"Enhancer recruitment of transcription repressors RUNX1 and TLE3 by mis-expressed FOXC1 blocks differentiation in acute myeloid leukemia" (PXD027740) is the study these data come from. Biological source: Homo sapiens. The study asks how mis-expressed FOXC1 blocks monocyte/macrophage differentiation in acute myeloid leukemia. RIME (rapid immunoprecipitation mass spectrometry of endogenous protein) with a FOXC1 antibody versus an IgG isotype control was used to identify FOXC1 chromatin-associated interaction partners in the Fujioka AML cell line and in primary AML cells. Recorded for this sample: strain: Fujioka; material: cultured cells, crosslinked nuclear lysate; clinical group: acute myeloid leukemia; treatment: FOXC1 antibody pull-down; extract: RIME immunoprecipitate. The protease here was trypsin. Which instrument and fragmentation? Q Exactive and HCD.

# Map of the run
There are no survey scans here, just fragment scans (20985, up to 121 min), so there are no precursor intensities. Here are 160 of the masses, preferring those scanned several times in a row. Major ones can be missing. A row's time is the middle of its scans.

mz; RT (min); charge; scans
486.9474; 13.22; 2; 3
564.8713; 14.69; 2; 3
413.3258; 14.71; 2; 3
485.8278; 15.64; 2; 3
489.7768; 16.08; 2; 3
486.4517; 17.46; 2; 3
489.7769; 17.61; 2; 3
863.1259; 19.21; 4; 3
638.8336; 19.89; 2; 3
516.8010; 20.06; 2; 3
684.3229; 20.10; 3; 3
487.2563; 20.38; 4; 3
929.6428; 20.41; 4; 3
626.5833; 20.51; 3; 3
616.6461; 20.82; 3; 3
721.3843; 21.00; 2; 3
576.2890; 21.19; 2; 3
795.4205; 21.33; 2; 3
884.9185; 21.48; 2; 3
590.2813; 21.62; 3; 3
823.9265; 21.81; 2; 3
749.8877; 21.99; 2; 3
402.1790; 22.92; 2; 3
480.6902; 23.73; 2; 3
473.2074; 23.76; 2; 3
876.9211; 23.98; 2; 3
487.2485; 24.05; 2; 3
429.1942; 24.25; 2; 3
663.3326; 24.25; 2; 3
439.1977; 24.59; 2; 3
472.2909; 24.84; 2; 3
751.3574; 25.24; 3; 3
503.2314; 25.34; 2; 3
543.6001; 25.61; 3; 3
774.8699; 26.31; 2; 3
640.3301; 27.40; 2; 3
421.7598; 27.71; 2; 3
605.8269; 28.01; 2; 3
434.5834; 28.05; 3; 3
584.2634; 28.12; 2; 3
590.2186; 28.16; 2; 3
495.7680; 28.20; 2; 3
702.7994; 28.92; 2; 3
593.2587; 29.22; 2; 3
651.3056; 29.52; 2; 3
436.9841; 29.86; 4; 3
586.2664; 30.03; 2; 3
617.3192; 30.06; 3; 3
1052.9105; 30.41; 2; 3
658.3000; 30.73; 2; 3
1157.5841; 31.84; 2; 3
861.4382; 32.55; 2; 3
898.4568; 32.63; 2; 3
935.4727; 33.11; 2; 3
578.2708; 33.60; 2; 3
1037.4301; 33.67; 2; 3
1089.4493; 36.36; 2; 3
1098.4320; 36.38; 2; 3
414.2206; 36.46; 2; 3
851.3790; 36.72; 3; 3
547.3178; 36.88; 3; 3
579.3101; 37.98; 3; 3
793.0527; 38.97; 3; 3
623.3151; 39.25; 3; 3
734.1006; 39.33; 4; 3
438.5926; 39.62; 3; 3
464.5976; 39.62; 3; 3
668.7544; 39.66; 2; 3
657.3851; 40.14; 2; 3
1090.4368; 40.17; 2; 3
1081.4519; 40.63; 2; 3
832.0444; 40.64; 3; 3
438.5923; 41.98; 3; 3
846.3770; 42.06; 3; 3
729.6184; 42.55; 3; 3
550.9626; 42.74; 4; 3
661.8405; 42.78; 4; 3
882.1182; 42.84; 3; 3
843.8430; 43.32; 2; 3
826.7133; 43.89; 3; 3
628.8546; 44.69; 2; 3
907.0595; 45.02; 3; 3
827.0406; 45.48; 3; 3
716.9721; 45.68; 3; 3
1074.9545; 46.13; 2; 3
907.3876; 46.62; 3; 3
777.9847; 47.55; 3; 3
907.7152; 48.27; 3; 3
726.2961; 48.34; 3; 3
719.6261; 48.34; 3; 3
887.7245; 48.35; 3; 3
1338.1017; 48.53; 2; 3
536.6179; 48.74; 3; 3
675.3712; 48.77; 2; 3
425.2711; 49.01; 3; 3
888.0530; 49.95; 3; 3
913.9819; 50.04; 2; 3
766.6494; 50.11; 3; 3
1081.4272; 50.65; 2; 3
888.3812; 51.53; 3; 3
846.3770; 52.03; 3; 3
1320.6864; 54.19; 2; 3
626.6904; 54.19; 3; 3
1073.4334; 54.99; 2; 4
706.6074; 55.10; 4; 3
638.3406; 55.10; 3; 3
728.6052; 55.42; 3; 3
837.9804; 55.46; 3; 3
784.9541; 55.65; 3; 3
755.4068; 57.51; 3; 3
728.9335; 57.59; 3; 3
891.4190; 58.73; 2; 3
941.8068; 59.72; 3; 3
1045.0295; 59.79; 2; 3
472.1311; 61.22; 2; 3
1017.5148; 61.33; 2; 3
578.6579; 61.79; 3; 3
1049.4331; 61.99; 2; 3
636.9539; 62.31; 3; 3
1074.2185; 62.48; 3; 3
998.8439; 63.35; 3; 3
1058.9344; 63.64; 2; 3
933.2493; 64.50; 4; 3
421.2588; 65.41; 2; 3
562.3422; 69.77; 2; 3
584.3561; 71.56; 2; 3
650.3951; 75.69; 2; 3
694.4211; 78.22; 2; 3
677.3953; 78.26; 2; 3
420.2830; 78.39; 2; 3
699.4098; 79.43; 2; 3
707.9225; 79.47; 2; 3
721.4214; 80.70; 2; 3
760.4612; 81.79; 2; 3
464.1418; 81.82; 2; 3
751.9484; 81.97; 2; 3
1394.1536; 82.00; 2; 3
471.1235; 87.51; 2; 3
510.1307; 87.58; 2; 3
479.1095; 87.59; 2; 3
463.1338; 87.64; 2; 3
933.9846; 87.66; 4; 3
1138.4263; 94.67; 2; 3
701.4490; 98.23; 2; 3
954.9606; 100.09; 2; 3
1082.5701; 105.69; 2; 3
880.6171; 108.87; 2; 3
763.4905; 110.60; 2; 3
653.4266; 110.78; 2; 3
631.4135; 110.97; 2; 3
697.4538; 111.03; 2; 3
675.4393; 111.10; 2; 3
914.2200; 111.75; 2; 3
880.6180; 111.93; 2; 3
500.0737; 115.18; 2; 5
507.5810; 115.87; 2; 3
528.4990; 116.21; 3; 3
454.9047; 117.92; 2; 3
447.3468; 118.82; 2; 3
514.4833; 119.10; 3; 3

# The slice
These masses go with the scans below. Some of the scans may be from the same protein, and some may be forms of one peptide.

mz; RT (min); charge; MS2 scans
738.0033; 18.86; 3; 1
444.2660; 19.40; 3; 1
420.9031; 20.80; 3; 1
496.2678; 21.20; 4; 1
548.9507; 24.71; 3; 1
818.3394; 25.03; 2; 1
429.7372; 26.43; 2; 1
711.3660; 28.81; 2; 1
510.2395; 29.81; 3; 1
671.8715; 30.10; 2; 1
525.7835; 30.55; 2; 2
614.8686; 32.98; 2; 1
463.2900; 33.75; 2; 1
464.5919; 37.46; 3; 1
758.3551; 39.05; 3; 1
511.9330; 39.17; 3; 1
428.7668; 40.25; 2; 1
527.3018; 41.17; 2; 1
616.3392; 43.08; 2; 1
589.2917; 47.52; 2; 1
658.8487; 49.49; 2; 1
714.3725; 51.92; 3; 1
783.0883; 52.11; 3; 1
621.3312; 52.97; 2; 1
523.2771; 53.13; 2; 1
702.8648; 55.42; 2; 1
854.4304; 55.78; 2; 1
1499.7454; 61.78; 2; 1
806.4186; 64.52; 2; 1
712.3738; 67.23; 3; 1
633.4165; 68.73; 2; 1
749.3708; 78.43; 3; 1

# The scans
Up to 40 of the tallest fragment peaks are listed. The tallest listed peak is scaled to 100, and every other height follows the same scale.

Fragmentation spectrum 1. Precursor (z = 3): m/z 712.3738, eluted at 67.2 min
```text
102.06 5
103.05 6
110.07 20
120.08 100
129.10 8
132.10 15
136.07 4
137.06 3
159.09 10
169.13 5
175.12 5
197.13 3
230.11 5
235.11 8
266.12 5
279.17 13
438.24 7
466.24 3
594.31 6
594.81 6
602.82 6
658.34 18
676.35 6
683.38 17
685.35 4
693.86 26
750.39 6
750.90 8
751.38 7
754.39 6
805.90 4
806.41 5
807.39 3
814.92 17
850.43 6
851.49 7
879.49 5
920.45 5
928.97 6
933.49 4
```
Peak identities: 132.10 y1 +L, 279.17 y2 +F, 466.24 b4, 751.38 b7 +GDL, 850.43 b8 +V, 594.31 b11(2+) +SLH, 658.34 b12(2+) +Q, 693.86 b13(2+) +A, 750.39 b14(2+) +L, 814.92 b15(2+) +E, 928.97 b17(2+) +LD, 197.13 b2-H2O, 920.45 b9-NH3, 685.35 b13-NH3(2+), 805.90 b15-H2O(2+), 806.41 b15-NH3(2+), 438.24 a4, 266.12 internal-HQ, 102.06 Imm-E, 110.07 Imm-H, 120.08 Imm-F, 594.81 b11(2+) M+1, 750.90 b14(2+) M+1
Best hit: ITNHGDLVSLHQALELDFL
Conf.: 99%
Protein: Protein phosphatase EYA3 (EYA3, Q99504)

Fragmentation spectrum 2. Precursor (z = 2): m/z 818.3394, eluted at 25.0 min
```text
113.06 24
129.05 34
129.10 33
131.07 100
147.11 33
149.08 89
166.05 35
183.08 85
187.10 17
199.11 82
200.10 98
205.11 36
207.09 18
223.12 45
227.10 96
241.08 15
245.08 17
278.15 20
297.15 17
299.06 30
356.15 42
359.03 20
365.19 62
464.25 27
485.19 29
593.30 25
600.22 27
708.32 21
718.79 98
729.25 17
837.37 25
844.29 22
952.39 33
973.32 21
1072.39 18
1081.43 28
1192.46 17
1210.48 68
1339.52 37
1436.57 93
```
Peak identities: 147.11 y1 +K, 278.15 y2 +M, 365.19 y3 +S, 464.25 y4 +V, 593.30 y5 +E, 708.32 y6 +D, 837.37 y7 +E, 952.39 y8 +D, 1081.43 y9 +E, 1210.48 y10 +E, 1339.52 y11 +E, 1436.57 y12 +P, 718.79 y12(2+), 200.10 b2 +AQ, 297.15 b3 +P, 129.10 y1-H2O, 1192.46 y10-H2O, 183.08 b2-NH3, 199.11 internal-PE-CO, 227.10 internal-PE, 245.08 internal-ED, 356.15 internal-PEE, 600.22 internal-PEEED
Best hit: AQPEEEDEDEVSMK
Conf.: 99%
Protein: FK506-binding protein 15 (FKBP15, Q5T1M5)

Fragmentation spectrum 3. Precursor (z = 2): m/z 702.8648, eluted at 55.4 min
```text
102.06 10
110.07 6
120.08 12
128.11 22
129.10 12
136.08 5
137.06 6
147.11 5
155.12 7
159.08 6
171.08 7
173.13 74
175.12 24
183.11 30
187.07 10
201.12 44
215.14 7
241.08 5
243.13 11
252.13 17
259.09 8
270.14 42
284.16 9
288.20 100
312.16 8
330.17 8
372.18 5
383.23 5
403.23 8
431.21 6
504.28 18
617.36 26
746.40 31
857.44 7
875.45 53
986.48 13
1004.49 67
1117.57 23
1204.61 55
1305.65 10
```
Peak identities: 175.12 y1 +R, 288.20 y2 +L, 403.23 y3 +D, 504.28 y4 +T, 617.36 y5 +L, 746.40 y6 +E, 875.45 y7 +E, 1004.49 y8 +E, 1117.57 y9 +L, 1204.61 y10 +S, 1305.65 y11 +T, 201.12 b2 +VT, 857.44 y7-H2O, 986.48 y8-H2O, 183.11 b2-H2O, 270.14 b3-H2O, 383.23 b4-H2O, 173.13 a2, 215.14 internal-LT, 241.08 internal-EE-H2O, 243.13 internal-LE, 259.09 internal-EE, 312.16 internal-SLE-H2O, 330.17 internal-SLE, 372.18 internal-LEE, 431.21 internal-TSLE, 102.06 Imm-E
Best hit: VTSLEEELTDLR
Conf.: 99%
Protein: FK506-binding protein 15 (FKBP15, Q5T1M5)

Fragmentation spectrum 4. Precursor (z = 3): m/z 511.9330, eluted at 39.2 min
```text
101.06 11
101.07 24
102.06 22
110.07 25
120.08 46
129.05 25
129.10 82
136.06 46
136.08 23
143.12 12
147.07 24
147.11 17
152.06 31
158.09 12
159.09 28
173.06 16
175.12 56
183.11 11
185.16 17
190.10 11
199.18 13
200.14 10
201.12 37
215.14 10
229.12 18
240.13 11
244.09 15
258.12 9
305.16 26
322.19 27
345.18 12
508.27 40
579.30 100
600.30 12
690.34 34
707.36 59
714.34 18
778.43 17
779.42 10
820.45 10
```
Peak identities: 175.12 y1 +R, 322.19 y2 +F, 508.27 y3 +W, 579.30 y4 +A, 707.36 y5 +Q, 820.45 y6 +L, 229.12 b2 +VE, 600.30 b5 +KNE, 714.34 b6 +N, 158.09 y1-NH3, 305.16 y2-NH3, 690.34 y5-NH3, 201.12 a2, 244.09 internal-NE, 258.12 internal-AW, 101.07 Imm-Q, 102.06 Imm-E, 120.08 Imm-F, 159.09 Imm-W
Best hit: VEKNENLQAWFR
Conf.: 99%
Protein: WASH complex subunit 5 (WASHC5, Q12768)

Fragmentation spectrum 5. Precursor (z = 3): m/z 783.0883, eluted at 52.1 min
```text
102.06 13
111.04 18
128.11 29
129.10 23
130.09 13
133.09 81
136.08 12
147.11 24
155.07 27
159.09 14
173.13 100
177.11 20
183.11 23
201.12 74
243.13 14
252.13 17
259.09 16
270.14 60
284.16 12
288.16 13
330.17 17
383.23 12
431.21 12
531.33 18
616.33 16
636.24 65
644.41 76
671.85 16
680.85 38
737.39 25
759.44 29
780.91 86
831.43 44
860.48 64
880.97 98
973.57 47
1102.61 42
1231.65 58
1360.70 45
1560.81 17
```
Peak identities: 147.11 y1 +K, 201.12 b2 +VT, 288.16 b3 +S, 129.10 y1-H2O, 130.09 y1-NH3, 183.11 b2-H2O, 270.14 b3-H2O, 383.23 b4-H2O, 173.13 a2, 330.17 internal-SLE, 102.06 Imm-E
Best hit: VTSLEEELTDLRVEKESLEK
Conf.: 60%
Close rivals: something else [40%]
Protein: FK506-binding protein 15 (FKBP15, Q5T1M5), if the peptide is right

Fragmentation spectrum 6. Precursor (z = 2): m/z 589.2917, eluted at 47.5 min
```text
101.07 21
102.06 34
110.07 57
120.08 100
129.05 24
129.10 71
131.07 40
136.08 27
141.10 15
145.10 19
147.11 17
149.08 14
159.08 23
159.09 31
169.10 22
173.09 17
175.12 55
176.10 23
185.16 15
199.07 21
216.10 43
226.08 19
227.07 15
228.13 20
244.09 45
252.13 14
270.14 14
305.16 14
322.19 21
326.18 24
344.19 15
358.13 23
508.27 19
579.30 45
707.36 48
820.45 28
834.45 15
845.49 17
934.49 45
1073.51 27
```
Compared with scan 4, the neutral mass is about 356.21 Da lighter. Shared peaks include scan 4's y1, y2, y3, y4, y5 and y6. Shifted by that mass: scan 4's b5 to 244.09 (b2 here), b6 to 358.13 (b3 here).
Peak identities: 175.12 y1 +R, 322.19 y2 +F, 508.27 y3 +W, 579.30 y4 +A, 707.36 y5 +Q, 820.45 y6 +L, 934.49 y7 +N, 244.09 b2 +NE, 358.13 b3 +N, 305.16 y2-NH3, 226.08 b2-H2O, 227.07 b2-NH3, 216.10 a2, 228.13 internal-NL, 101.07 Imm-Q, 102.06 Imm-E, 120.08 Imm-F, 159.09 Imm-W
Best hit: NENLQAWFR
Conf.: 99%
Protein: WASH complex subunit 5 (WASHC5, Q12768)

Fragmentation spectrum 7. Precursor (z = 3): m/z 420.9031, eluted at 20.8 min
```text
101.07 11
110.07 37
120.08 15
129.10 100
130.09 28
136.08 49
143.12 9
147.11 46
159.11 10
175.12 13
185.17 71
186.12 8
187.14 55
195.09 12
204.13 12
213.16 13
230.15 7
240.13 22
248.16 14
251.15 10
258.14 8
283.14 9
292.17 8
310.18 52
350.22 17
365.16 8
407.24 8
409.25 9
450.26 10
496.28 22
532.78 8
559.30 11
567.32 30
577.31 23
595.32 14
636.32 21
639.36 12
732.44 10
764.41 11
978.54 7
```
Peak identities: 175.12 y1 +R, 595.32 y5, 567.32 b5, 577.31 y5-H2O, 136.08 Imm-Y
Best hit: NIPEIVAVYSR
Conf.: 90%
Protein: Uncharacterized protein CXorf38 (CXorf38, Q8TB03)

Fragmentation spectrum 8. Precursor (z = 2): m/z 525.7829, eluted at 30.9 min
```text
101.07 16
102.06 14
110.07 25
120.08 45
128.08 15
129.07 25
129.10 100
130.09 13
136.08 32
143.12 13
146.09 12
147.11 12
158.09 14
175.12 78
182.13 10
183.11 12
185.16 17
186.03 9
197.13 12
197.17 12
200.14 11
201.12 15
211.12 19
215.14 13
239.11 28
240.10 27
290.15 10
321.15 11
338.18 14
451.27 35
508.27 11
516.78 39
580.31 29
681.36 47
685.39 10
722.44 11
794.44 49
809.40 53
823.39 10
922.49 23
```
Peak identities: 175.12 y1 +R, 338.18 y2 +Y, 451.27 y3 +L, 580.31 y4 +E, 681.36 y5 +T, 794.44 y6 +L, 158.09 y1-NH3, 321.15 y2-NH3, 239.11 b2-H2O, 240.10 b2-NH3, 101.07 a1, 516.78 prec-H2O(2+), 197.13 internal-LT-H2O, 215.14 internal-LT, 102.06 Imm-E, 136.08 Imm-Y
Best hit: QQLTELYR
Conf.: 99%
Protein: Transcription factor NF-E2 45 kDa subunit (NFE2, Q16621)

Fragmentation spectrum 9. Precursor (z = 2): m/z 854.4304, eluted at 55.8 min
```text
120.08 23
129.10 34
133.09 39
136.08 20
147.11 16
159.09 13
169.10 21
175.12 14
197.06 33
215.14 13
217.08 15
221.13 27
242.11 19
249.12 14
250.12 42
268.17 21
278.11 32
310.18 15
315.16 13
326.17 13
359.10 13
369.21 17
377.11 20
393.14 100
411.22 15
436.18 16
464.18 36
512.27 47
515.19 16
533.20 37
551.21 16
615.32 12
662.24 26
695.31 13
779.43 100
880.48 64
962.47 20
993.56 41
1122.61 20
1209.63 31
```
Peak identities: none
Best hit: unassigned

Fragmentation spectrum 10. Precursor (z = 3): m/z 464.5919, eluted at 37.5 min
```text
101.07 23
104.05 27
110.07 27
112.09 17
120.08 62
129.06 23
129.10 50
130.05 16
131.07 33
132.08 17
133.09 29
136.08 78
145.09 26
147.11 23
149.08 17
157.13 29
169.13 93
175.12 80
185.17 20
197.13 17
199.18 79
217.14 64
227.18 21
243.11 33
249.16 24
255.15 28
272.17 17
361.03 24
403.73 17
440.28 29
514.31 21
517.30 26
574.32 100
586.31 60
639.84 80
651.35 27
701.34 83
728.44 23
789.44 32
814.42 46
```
Peak identities: 175.12 y1 +R, 403.73 y6(2+), 517.30 y8(2+) +QV, 574.32 y9(2+) +N, 639.84 y10(2+) +M, 514.31 y4-NH3, 789.44 y6-NH3, 217.14 a2, 101.07 Imm-Q, 104.05 Imm-M, 112.09 Imm-R-NH3, 120.08 Imm-F
Best hit: IMNQVFQSLRR
Conf.: 99%
Protein: FK506-binding protein 15 (FKBP15, Q5T1M5)

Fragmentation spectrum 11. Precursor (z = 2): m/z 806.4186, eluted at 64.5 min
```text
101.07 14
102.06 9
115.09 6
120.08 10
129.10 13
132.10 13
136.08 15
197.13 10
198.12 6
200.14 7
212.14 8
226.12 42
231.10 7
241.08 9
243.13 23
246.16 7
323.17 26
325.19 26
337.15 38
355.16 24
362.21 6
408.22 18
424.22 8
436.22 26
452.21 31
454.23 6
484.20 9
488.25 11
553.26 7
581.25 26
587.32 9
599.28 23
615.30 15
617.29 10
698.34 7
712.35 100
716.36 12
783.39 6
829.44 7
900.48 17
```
Peak identities: 246.16 y2 +AR, 488.25 y4 +QN, 712.35 y6 +SH, 783.39 y7 +A, 716.36 b6, 829.44 b7 +I, 900.48 b8 +A, 698.34 b6-H2O, 101.07 Imm-Q, 102.06 Imm-E
Best hit: KERNSTIASHQNAR
Conf.: 90%
Protein: Cytosolic carboxypeptidase 3 (AGBL3, Q8NEM8)

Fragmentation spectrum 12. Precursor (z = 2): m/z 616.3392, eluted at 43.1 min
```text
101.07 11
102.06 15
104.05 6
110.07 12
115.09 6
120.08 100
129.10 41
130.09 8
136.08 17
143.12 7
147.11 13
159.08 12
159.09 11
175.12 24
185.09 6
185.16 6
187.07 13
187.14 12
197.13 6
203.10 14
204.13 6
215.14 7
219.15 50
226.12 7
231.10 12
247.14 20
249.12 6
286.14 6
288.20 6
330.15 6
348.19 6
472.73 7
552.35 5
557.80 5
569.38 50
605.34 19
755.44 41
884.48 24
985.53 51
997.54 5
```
Peak identities: 175.12 y1 +R, 288.20 y2 +L, 569.38 y5 +PLA, 755.44 y7 +GE, 884.48 y8 +E, 985.53 y9 +T, 247.14 b2 +VF, 348.19 b3 +T, 552.35 y5-NH3, 557.80 y10-H2O(2+), 219.15 a2, 159.08 internal-EG-CO, 187.07 internal-EG, 203.10 internal-TE-CO, 231.10 internal-TE, 249.12 internal-FT, 102.06 Imm-E, 120.08 Imm-F
Best hit: VFTEGEPLALR
Conf.: 99%
Protein: High affinity immunoglobulin gamma Fc receptor I (FCGR1A, P12314)

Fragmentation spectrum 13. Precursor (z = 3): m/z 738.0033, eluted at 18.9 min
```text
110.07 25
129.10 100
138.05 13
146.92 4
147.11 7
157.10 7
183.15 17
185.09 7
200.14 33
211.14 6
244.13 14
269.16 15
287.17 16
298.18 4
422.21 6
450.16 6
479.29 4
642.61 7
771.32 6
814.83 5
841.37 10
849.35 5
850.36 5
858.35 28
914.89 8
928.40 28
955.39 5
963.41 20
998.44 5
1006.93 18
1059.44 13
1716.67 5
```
Peak identities: 147.11 y1 +K, 422.21 y4 +SGM, 841.37 y9, 928.40 y10 +S, 1059.44 y11 +M, 771.32 y17(2+), 814.83 y18(2+) +S, 858.35 y19(2+) +S, 914.89 y20(2+) +I, 963.41 y21(2+) +P, 642.61 y21(3+), 1006.93 y22(2+) +S, 200.14 b2 +AK, 287.17 b3 +S, 129.10 y1-H2O, 849.35 y19-H2O(2+), 269.16 b3-H2O, 157.10 internal-SP-CO, 183.15 internal-PI-CO, 185.09 internal-SP, 211.14 internal-PI, 298.18 internal-SPI, 110.07 Imm-H
Best hit: AKSPISSGSGGSHMSGTSSSSGMK
Conf.: 90%
Protein: Mediator of RNA polymerase II transcription subunit 1 (MED1, Q15648)

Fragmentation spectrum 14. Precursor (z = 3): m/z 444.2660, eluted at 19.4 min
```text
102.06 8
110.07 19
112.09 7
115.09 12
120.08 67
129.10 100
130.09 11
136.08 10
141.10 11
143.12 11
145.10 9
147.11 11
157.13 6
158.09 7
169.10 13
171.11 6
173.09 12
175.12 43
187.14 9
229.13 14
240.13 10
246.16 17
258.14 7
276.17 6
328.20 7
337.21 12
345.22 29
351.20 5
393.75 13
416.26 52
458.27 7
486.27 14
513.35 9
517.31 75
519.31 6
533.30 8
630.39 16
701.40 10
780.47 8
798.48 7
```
Peak identities: 175.12 y1 +R, 246.16 y2 +A, 345.22 y3 +V, 416.26 y4 +A, 517.31 y5 +T, 630.39 y6 +L, 798.48 y8 +PA, 276.17 b2 +FK, 533.30 b4 +KE, 701.40 b6 +PA, 351.20 b6(2+), 458.27 b8(2+) +LT, 158.09 y1-NH3, 229.13 y2-NH3, 328.20 y3-NH3, 780.47 y8-H2O, 519.31 y10-H2O(2+), 141.10 internal-PA-CO, 143.12 internal-AV-CO, 145.10 internal-TA-CO, 169.10 internal-PA, 171.11 internal-AV, 173.09 internal-TA, 240.13 internal-KE-H2O, 258.14 internal-KE, 102.06 Imm-E, 112.09 Imm-R-NH3, 120.08 Imm-F
Best hit: FKKEPALTAVAR
Conf.: 98%
Protein: a variant or close relative of Interferon regulatory factor 2-binding protein 2 (IRF2BP2, Q7Z5L9)

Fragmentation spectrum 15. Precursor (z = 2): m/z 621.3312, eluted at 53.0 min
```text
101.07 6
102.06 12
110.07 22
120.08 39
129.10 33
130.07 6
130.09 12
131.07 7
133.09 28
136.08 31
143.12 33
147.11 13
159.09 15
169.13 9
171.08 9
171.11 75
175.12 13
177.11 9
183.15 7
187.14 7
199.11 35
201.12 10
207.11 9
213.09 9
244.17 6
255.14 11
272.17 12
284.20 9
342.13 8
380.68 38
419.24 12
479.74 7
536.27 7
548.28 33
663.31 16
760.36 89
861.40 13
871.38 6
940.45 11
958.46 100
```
Peak identities: 175.12 y1 +R, 272.17 y2 +P, 419.24 y3 +F, 548.28 y4 +E, 663.31 y5 +D, 760.36 y6 +P, 380.68 y6(2+), 958.46 y8 +PT, 479.74 y8(2+), 536.27 y9(2+) +L, 171.11 b2 +GL, 284.20 b3 +L, 255.14 y2-NH3, 940.45 y8-H2O, 143.12 a2, 199.11 internal-PT, 213.09 internal-PD, 342.13 internal-PDE, 102.06 Imm-E, 120.08 Imm-F
Best hit: GLLPTPDEFPR
Conf.: 99%
Protein: pre-mRNA 3' end processing protein WDR33 (WDR33, Q9C0J8)

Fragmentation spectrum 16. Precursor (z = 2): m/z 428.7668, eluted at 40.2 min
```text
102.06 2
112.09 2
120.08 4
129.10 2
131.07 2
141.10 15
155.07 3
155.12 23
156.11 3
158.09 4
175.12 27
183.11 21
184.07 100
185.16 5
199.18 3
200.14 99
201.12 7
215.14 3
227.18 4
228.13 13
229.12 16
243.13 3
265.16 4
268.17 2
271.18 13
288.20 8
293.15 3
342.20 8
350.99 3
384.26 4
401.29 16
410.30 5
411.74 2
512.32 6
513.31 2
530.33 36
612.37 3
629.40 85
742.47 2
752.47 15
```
Peak identities: 288.20 y2 +RL, 401.29 y3 +L, 530.33 y4 +E, 629.40 y5 +V, 228.13 b2 +NI, 271.18 y2-NH3, 384.26 y3-NH3, 512.32 y4-H2O, 513.31 y4-NH3, 612.37 y5-NH3, 200.14 a2, 201.12 internal-VE-CO, 215.14 internal-EL-CO, 229.12 internal-VE, 243.13 internal-EL, 342.20 internal-IVE, 102.06 Imm-E, 112.09 Imm-R-NH3
Best hit: NIVELRL
Conf.: 50%
Close rivals: NLVEIRL [50%]
Protein: Lysine-specific demethylase 2B (KDM2B, Q8NHM5) (or a close relative)

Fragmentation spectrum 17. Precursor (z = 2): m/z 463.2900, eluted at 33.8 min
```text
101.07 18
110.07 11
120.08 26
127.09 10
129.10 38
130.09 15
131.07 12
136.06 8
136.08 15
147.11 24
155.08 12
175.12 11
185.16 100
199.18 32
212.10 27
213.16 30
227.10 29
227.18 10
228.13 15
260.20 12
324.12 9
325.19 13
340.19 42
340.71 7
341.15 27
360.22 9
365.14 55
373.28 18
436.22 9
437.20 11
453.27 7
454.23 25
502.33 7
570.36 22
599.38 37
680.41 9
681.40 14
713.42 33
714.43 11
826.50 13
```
Peak identities: 147.11 y1 +K, 260.20 y2 +I, 373.28 y3 +L, 502.33 y4 +E, 599.38 y5 +P, 713.42 y6 +N, 826.50 y7 +L, 213.16 b2 +VL, 129.10 y1-H2O, 130.09 y1-NH3, 185.16 a2, 325.19 internal-LNP, 340.19 internal-PEL, 341.15 internal-NPE, 453.27 internal-PELI, 454.23 internal-LNPE
Best hit: VLNPELIK
Conf.: 99%
Protein: Transcriptional activator Myb (MYB, P10242) (or a close relative)

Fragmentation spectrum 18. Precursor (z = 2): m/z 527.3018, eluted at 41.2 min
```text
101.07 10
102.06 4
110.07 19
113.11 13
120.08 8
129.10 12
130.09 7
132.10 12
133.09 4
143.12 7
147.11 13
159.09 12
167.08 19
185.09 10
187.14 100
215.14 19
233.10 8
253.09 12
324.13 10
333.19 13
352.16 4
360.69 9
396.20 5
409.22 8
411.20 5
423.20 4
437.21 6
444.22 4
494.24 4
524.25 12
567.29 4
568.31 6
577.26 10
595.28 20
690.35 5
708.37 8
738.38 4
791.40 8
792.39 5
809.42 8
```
Peak identities: 132.10 y1 +L, 568.31 y5, 215.14 b2 +TL, 738.38 b7, 809.42 b8 +A, 360.69 b7-H2O(2+), 791.40 b8-H2O, 396.20 b8-H2O(2+), 187.14 a2, 253.09 internal-HD, 324.13 internal-HDA, 352.16 internal-VHD, 409.22 internal-TAVH, 423.20 internal-AVHD, 437.21 internal-HDAI, 110.07 Imm-H
Best hit: TLTAVHDAIL
Conf.: 99%
Protein: Small ribosomal subunit protein eS7 (RPS7, P62081)

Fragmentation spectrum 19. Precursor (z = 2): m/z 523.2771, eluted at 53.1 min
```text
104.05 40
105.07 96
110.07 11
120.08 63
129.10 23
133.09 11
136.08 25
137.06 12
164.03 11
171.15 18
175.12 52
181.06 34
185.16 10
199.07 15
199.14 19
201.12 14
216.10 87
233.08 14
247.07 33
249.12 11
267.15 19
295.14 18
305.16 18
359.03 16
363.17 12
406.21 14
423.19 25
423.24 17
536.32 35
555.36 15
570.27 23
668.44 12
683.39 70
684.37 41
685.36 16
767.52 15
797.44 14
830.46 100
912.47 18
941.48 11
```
Peak identities: 175.12 y1 +R, 423.24 y3 +TF, 536.32 y4 +I, 683.39 y5 +F, 830.46 y6 +F, 216.10 b2 +SQ, 363.17 b3 +F, 305.16 y2-NH3, 406.21 y3-NH3, 199.07 b2-NH3, 249.12 internal-TF, 267.15 internal-FF-CO, 295.14 internal-FF, 120.08 Imm-F
Best hit: SQFFITFR
Conf.: 99%
Protein: RING-type E3 ubiquitin-protein ligase PPIL2 (PPIL2, Q13356)

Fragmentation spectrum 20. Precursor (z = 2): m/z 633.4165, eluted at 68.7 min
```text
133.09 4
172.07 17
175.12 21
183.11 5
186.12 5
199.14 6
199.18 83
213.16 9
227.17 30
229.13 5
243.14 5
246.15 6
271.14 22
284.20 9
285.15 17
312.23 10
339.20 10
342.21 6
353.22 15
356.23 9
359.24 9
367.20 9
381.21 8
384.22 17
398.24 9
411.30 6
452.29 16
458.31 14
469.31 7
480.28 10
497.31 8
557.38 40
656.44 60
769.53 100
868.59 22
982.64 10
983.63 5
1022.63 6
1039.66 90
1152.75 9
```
Peak identities: 175.12 y1 +R, 246.15 y2 +A, 359.24 y3 +L, 458.31 y4 +V, 557.38 y5 +V, 656.44 y6 +V, 769.53 y7 +L, 868.59 y8 +V, 982.64 y9 +N, 1039.66 y10 +G, 1152.75 y11 +L, 227.17 b2 +LL, 284.20 b3 +G, 398.24 b4 +N, 497.31 b5 +V, 229.13 y2-NH3, 342.21 y3-NH3, 1022.63 y10-NH3, 381.21 b4-NH3, 480.28 b5-NH3, 199.18 a2, 469.31 a5, 172.07 internal-GN, 199.14 internal-VV, 213.16 internal-VL, 271.14 internal-GNV, 285.15 internal-LGN, 312.23 internal-VLV, 384.22 internal-LGNV, 411.30 internal-VLVV
Best hit: LLGNVLVVVLAR
Conf.: 99%
Protein: Hemoglobin subunit beta (HBB, P02070, Bos taurus) (or a close relative), a common contaminant

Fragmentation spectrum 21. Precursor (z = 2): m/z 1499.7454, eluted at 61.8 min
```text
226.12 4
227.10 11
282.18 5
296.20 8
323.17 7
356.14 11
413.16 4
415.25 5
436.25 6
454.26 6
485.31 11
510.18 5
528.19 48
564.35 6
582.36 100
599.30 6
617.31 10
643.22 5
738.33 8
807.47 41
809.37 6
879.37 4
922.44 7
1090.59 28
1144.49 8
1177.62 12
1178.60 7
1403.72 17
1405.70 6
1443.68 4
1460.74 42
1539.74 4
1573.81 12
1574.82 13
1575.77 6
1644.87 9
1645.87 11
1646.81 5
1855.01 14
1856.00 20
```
Peak identities: 485.31 y4, 582.36 y5 +P, 807.47 y7 +PQ, 1090.59 y10 +PGE, 1177.62 y11 +S, 1403.72 y13 +PE, 1460.74 y14 +G, 1573.81 y15 +L, 1644.87 y16 +A, 1855.01 y18 +PL, 415.25 b4, 617.31 b6 +SD, 1144.49 b11, 296.20 b3-H2O, 599.30 b6-H2O, 226.12 internal-PQ, 227.10 internal-PE, 282.18 internal-PLA, 323.17 internal-PQP, 356.14 internal-PEE, 413.16 internal-PEEG, 436.25 internal-PPQL, 528.19 internal-PEEGD, 1574.82 y15 M+1, 1645.87 y16 M+1, 1856.00 y18 M+1
Best hit: LSLTSDPEEGDPLALGPESPGEPQPPQLK
Conf.: 90%
Protein: FK506-binding protein 15 (FKBP15, Q5T1M5)

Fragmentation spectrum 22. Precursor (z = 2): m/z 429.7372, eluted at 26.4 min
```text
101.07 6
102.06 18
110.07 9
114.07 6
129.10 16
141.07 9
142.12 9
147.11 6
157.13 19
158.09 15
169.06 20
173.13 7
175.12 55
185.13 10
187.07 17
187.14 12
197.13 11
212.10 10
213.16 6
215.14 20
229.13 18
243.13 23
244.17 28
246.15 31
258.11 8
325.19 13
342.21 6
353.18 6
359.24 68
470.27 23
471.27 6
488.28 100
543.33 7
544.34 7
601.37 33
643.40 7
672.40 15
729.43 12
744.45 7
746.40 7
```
Peak identities: 175.12 y1 +R, 246.15 y2 +A, 359.24 y3 +L, 488.28 y4 +E, 729.43 y6 +LQ, 243.13 b2 +EL, 158.09 y1-NH3, 229.13 y2-NH3, 342.21 y3-NH3, 470.27 y4-H2O, 353.18 b3-H2O, 102.06 a1, 215.14 a2, 157.13 internal-LA-CO, 185.13 internal-LA, 258.11 internal-QE, 101.07 Imm-Q
Best hit: ELQELAR
Conf.: 98%
Protein: Thioredoxin domain-containing protein 11 (TXNDC11, Q6PKC3)

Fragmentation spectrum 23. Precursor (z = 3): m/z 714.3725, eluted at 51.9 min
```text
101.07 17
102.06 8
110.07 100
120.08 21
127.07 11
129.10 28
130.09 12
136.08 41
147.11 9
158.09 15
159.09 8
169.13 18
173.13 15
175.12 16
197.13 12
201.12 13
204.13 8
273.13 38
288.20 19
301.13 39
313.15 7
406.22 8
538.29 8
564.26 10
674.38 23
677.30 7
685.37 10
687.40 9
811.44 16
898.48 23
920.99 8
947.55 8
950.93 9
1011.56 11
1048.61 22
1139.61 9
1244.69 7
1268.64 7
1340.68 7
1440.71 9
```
Peak identities: 175.12 y1 +R, 288.20 y2 +L, 674.38 y6, 811.44 y7 +H, 406.22 y7(2+), 898.48 y8 +S, 1011.56 y9 +L, 1139.61 y10 +Q, 1268.64 y11 +E, 920.99 y17(2+), 301.13 b2 +HY, 158.09 y1-NH3, 273.13 a2, 173.13 internal-SL-CO, 201.12 internal-SL, 101.07 Imm-Q, 102.06 Imm-E, 110.07 Imm-H, 136.08 Imm-Y
Best hit: HYSLSLTAEQLSHSVAELR
Conf.: 99%
Protein: Genetic suppressor element 1 (GSE1, Q14687)

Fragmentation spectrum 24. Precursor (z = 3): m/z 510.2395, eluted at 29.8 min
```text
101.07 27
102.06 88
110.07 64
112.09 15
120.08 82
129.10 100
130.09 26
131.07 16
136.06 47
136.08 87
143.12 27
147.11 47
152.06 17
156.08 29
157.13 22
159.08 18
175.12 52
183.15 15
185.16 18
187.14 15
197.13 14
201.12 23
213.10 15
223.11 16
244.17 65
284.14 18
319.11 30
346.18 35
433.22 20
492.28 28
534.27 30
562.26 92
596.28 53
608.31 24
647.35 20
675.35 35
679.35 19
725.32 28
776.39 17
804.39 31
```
Peak identities: 175.12 y1 +R, 346.18 y3 +NG, 596.28 y5 +SY, 725.32 y6 +E, 433.22 b3 +REF, 562.26 b4 +E, 675.35 b5 +L, 804.39 b6 +E, 534.27 a4, 647.35 a5, 102.06 Imm-E, 112.09 Imm-R-NH3, 120.08 Imm-F, 136.08 Imm-Y
Best hit: REFELEESYNGR
Conf.: 99%
Protein: FK506-binding protein 15 (FKBP15, Q5T1M5)

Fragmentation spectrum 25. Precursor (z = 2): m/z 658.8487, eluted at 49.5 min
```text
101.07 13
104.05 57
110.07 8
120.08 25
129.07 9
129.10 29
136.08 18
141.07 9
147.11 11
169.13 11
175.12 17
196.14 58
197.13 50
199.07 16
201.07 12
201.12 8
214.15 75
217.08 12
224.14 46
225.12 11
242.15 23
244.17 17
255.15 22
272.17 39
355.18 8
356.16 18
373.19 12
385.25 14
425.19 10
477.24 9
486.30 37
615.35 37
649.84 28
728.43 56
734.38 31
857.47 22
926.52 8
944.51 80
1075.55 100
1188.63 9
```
Peak identities: 175.12 y1 +R, 272.17 y2 +P, 385.25 y3 +L, 486.30 y4 +T, 615.35 y5 +E, 728.43 y6 +L, 857.47 y7 +E, 944.51 y8 +S, 1075.55 y9 +M, 1188.63 y10 +L, 242.15 b2 +QL, 373.19 b3 +M, 255.15 y2-NH3, 224.14 b2-H2O, 225.12 b2-NH3, 355.18 b3-H2O, 356.16 b3-NH3, 101.07 a1, 214.15 a2, 649.84 prec-H2O(2+), 199.07 internal-SE-H2O, 217.08 internal-SE, 104.05 Imm-M
Best hit: QLMSELETLPR
Conf.: 99%
Protein: Coiled-coil domain-containing protein 22 (CCDC22, O60826)

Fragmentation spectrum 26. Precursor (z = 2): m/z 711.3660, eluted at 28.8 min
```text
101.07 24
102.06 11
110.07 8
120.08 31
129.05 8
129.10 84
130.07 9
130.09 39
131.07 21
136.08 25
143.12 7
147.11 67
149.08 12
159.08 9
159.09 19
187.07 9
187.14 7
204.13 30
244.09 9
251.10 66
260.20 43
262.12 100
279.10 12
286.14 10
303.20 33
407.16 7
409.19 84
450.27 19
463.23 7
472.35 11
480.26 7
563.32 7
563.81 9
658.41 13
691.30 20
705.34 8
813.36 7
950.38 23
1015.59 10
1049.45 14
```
Peak identities: 147.11 y1 +K, 260.20 y2 +L, 472.35 y4 +VI, 658.41 y6 +AD, 1015.59 y9 +DNK, 279.10 b2 +DY, 407.16 b3 +Q, 950.38 b8, 1049.45 b9 +V, 129.10 y1-H2O, 130.09 y1-NH3, 563.32 y10-H2O(2+), 563.81 y10-NH3(2+), 251.10 a2, 286.14 internal-ADV, 101.07 Imm-Q, 136.08 Imm-Y
Best hit: DYQDNKADVILK
Conf.: 99%
Protein: Eukaryotic translation initiation factor 1A, Y-chromosomal (EIF1AY, O14602) (or a close relative)

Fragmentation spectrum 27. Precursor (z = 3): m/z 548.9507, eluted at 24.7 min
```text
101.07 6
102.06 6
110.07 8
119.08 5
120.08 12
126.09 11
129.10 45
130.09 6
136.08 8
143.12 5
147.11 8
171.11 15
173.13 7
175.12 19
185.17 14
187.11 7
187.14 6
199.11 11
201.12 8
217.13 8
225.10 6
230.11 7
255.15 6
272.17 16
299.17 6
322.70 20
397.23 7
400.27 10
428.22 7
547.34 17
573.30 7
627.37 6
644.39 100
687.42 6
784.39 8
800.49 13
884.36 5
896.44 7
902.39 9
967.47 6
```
Peak identities: 175.12 y1 +R, 299.17 b3 +QGI, 428.22 b4 +E, 101.07 a1, 102.06 Imm-E, 110.07 Imm-H, 120.08 Imm-F
Best hit: QGIETHLFRAETSR
Conf.: 60%
Close rivals: something else [40%]
Protein: Beta-1-syntrophin (SNTB1, Q13884), if the peptide is right

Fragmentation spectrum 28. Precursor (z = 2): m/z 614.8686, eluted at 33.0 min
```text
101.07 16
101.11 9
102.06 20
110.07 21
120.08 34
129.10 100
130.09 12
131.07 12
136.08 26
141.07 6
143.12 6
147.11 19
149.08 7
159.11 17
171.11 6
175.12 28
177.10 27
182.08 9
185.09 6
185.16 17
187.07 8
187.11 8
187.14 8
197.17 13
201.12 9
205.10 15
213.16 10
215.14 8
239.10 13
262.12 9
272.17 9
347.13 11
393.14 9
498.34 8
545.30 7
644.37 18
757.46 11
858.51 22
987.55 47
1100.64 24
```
Peak identities: 175.12 y1 +R, 545.30 y4 +QLE, 644.37 y5 +V, 757.46 y6 +I, 858.51 y7 +T, 987.55 y8 +E, 1100.64 y9 +L, 101.11 a1, 101.07 Imm-Q, 102.06 Imm-E
Best hit: KLETIVQLER
Conf.: 99%
Protein: Transcription factor NF-E2 45 kDa subunit (NFE2, Q16621)

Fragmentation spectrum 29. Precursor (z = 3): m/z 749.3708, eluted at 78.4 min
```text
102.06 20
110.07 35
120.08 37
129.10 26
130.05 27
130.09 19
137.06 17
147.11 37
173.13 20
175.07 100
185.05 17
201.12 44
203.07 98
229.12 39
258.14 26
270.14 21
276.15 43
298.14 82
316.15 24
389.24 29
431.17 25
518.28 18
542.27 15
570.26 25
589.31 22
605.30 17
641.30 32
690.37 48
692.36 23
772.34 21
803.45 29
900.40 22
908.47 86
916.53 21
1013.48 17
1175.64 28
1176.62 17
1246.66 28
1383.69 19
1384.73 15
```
Peak identities: 147.11 y1 +K, 276.15 y2 +E, 389.24 y3 +I, 518.28 y4 +E, 589.31 y5 +A, 690.37 y6 +T, 803.45 y7 +L, 916.53 y8 +L, 1175.64 y10 +MQ, 1246.66 y11 +A, 692.36 y12(2+) +H, 908.47 y16(2+), 203.07 b2 +DS, 316.15 b3 +L, 431.17 b4 +D, 129.10 y1-H2O, 130.09 y1-NH3, 258.14 y2-H2O, 185.05 b2-H2O, 298.14 b3-H2O, 175.07 a2, 173.13 internal-SL-CO, 201.12 internal-SL, 229.12 internal-LD, 570.26 internal-PSFTH, 641.30 internal-PSFTHA, 102.06 Imm-E, 110.07 Imm-H, 120.08 Imm-F
Best hit: DSLDPSFTHAMQLLTAEIEK
Conf.: 99%
Protein: KH domain-containing, RNA-binding, signal transduction-associated protein 1 (KHDRBS1, Q07666)

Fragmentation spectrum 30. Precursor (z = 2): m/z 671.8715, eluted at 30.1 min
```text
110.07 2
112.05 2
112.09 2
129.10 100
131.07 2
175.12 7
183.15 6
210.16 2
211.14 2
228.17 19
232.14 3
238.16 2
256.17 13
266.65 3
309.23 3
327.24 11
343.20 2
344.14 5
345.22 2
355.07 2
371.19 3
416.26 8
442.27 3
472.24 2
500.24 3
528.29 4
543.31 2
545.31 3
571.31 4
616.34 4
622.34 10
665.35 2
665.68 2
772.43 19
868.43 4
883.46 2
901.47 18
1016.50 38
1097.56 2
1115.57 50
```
Peak identities: 175.12 y1 +R, 232.14 y2 +G, 345.22 y3 +L, 416.26 y4 +A, 616.34 y6 +GE[Methyl], 772.43 y8 +VG, 901.47 y9 +E, 1016.50 y10 +D, 1115.57 y11 +V, 622.34 y12(2+) +K, 228.17 b2 +VK, 327.24 b3 +V, 571.31 b5 +DE, 883.46 y9-H2O, 500.24 y10-NH3(2+), 1097.56 y11-H2O, 210.16 b2-H2O, 211.14 b2-NH3, 309.23 b3-H2O, 543.31 a5, 343.20 internal-KVD, 344.14 internal-VDE, 472.24 internal-KVDE, 112.09 Imm-R-NH3
Best hit: VKVDEVGGE[Methyl]ALGR
Conf.: 75%
Close rivals: something else [25%]
Protein: Hemoglobin subunit beta (HBB, P02070, Bos taurus) (or a close relative), a common contaminant, if the peptide is right

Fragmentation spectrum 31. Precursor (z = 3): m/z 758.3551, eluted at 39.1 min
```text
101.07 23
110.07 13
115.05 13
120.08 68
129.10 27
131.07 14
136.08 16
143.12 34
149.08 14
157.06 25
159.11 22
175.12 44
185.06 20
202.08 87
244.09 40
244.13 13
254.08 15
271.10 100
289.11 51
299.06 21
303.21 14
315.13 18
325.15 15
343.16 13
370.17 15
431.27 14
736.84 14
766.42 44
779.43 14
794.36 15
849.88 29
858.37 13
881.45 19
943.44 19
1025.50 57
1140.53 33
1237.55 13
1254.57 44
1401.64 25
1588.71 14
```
Peak identities: 175.12 y1 +R, 303.21 y2 +K, 431.27 y3 +Q, 766.42 y6 +STF, 881.45 y7 +D, 1025.50 y9 +GS, 1140.53 y10 +D, 1254.57 y11 +N, 1401.64 y12 +F, 736.84 y13(2+) +A, 794.36 y14(2+) +D, 943.44 y17(2+) +GIQ, 202.08 b2 +SN, 289.11 b3 +S, 1237.55 y11-NH3, 849.88 y15-NH3(2+), 185.06 b2-NH3, 271.10 b3-H2O, 370.17 b4-H2O, 244.09 internal-QD, 244.13 internal-SVG, 315.13 internal-QDA, 101.07 Imm-Q, 120.08 Imm-F
Best hit: SNSVGIQDAFNDGSDSTFQKR
Conf.: 99%
Protein: AT-rich interactive domain-containing protein 1A (ARID1A, O14497)

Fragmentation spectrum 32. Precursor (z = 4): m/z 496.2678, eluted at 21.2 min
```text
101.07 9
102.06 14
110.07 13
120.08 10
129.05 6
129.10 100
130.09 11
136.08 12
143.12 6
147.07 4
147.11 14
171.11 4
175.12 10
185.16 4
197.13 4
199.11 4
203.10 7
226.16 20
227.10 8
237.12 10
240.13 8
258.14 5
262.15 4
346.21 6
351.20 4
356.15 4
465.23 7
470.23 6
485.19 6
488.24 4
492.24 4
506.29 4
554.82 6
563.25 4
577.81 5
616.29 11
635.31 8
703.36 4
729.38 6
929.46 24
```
Peak identities: 147.11 y1 +K, 346.21 y3 +AQ, 703.36 y6 +EEV, 929.46 y8 +PE, 465.23 y8(2+), 577.81 y10(2+) +PK, 488.24 b4, 616.29 b5 +Q, 729.38 b6 +I, 129.10 y1-H2O, 130.09 y1-NH3, 258.14 y2-NH3, 470.23 b4-H2O, 203.10 a2, 356.15 internal-PEE, 485.19 internal-PEEE, 101.07 Imm-Q, 102.06 Imm-E
Best hit: TEKEQIVPKPEEEVAQK
Conf.: 99%
Protein: Large ribosomal subunit protein uL22 (RPL17, P18621)

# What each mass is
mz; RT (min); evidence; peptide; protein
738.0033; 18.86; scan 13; AKSPISSGSGGSHMSGTSSSSGMK; MED1
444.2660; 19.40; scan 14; FKKEPALTAVAR; a variant or close relative of IRF2BP2
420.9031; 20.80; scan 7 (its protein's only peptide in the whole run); NIPEIVAVYSR; CXorf38 (rests on one peptide)
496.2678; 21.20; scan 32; TEKEQIVPKPEEEVAQK; RPL17
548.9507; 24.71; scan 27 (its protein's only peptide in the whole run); QGIETHLFRAETSR (uncertain); SNTB1, if the peptide is right (rests on one peptide)
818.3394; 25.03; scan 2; AQPEEEDEDEVSMK; FKBP15
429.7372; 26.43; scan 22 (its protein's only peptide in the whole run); ELQELAR; TXNDC11 (rests on one peptide)
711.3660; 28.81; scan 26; DYQDNKADVILK; EIF1AY (or a close relative)
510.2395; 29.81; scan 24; REFELEESYNGR; FKBP15
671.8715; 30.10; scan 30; VKVDEVGGE[Methyl]ALGR (uncertain); HBB of Bos taurus (or a close relative), a contaminant, if the peptide is right
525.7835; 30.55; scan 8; QQLTELYR; NFE2
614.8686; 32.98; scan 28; KLETIVQLER; NFE2
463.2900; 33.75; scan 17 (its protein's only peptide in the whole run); VLNPELIK; MYB (or a close relative) (rests on one peptide)
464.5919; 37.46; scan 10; IMNQVFQSLRR; FKBP15
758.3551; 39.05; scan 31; SNSVGIQDAFNDGSDSTFQKR; ARID1A
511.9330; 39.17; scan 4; VEKNENLQAWFR; WASHC5
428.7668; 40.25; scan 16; NIVELRL (I or L uncertain); KDM2B (or a close relative)
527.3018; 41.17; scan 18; TLTAVHDAIL; RPS7
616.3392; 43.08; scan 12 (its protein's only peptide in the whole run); VFTEGEPLALR; FCGR1A (rests on one peptide)
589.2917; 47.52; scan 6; NENLQAWFR; WASHC5
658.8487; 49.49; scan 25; QLMSELETLPR; CCDC22
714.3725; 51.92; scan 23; HYSLSLTAEQLSHSVAELR; GSE1
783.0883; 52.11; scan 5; VTSLEEELTDLRVEKESLEK (uncertain); FKBP15, if the peptide is right
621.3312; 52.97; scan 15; GLLPTPDEFPR; WDR33
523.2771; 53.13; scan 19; SQFFITFR; PPIL2
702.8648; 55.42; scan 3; VTSLEEELTDLR; FKBP15
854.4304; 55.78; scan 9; unknown; -
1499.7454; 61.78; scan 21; LSLTSDPEEGDPLALGPESPGEPQPPQLK; FKBP15
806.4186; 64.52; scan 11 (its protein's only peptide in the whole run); KERNSTIASHQNAR; AGBL3 (rests on one peptide)
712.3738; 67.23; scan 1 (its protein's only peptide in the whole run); ITNHGDLVSLHQALELDFL; EYA3 (rests on one peptide)
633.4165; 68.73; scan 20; LLGNVLVVVLAR; HBB of Bos taurus (or a close relative), a contaminant
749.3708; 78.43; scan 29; DSLDPSFTHAMQLLTAEIEK; KHDRBS1

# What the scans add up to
- Scans 2, 3, 10, 21 and 24: 5 peptides of FK506-binding protein 15 (FKBP15, Q5T1M5). These scans cover residues 722-733, 890-911, 1096-1124 and 1184-1197 of its 1219 residues. Scan 5 may belong here too.
- Scans 4 and 6: 2 peptides of WASH complex subunit 5 (WASHC5, Q12768). These scans cover residues 466-477 of its 1159 residues.
- Scans 8 and 28: 2 peptides of Transcription factor NF-E2 45 kDa subunit (NFE2, Q16621). These scans cover residues 287-296 and 324-331 of its 373 residues.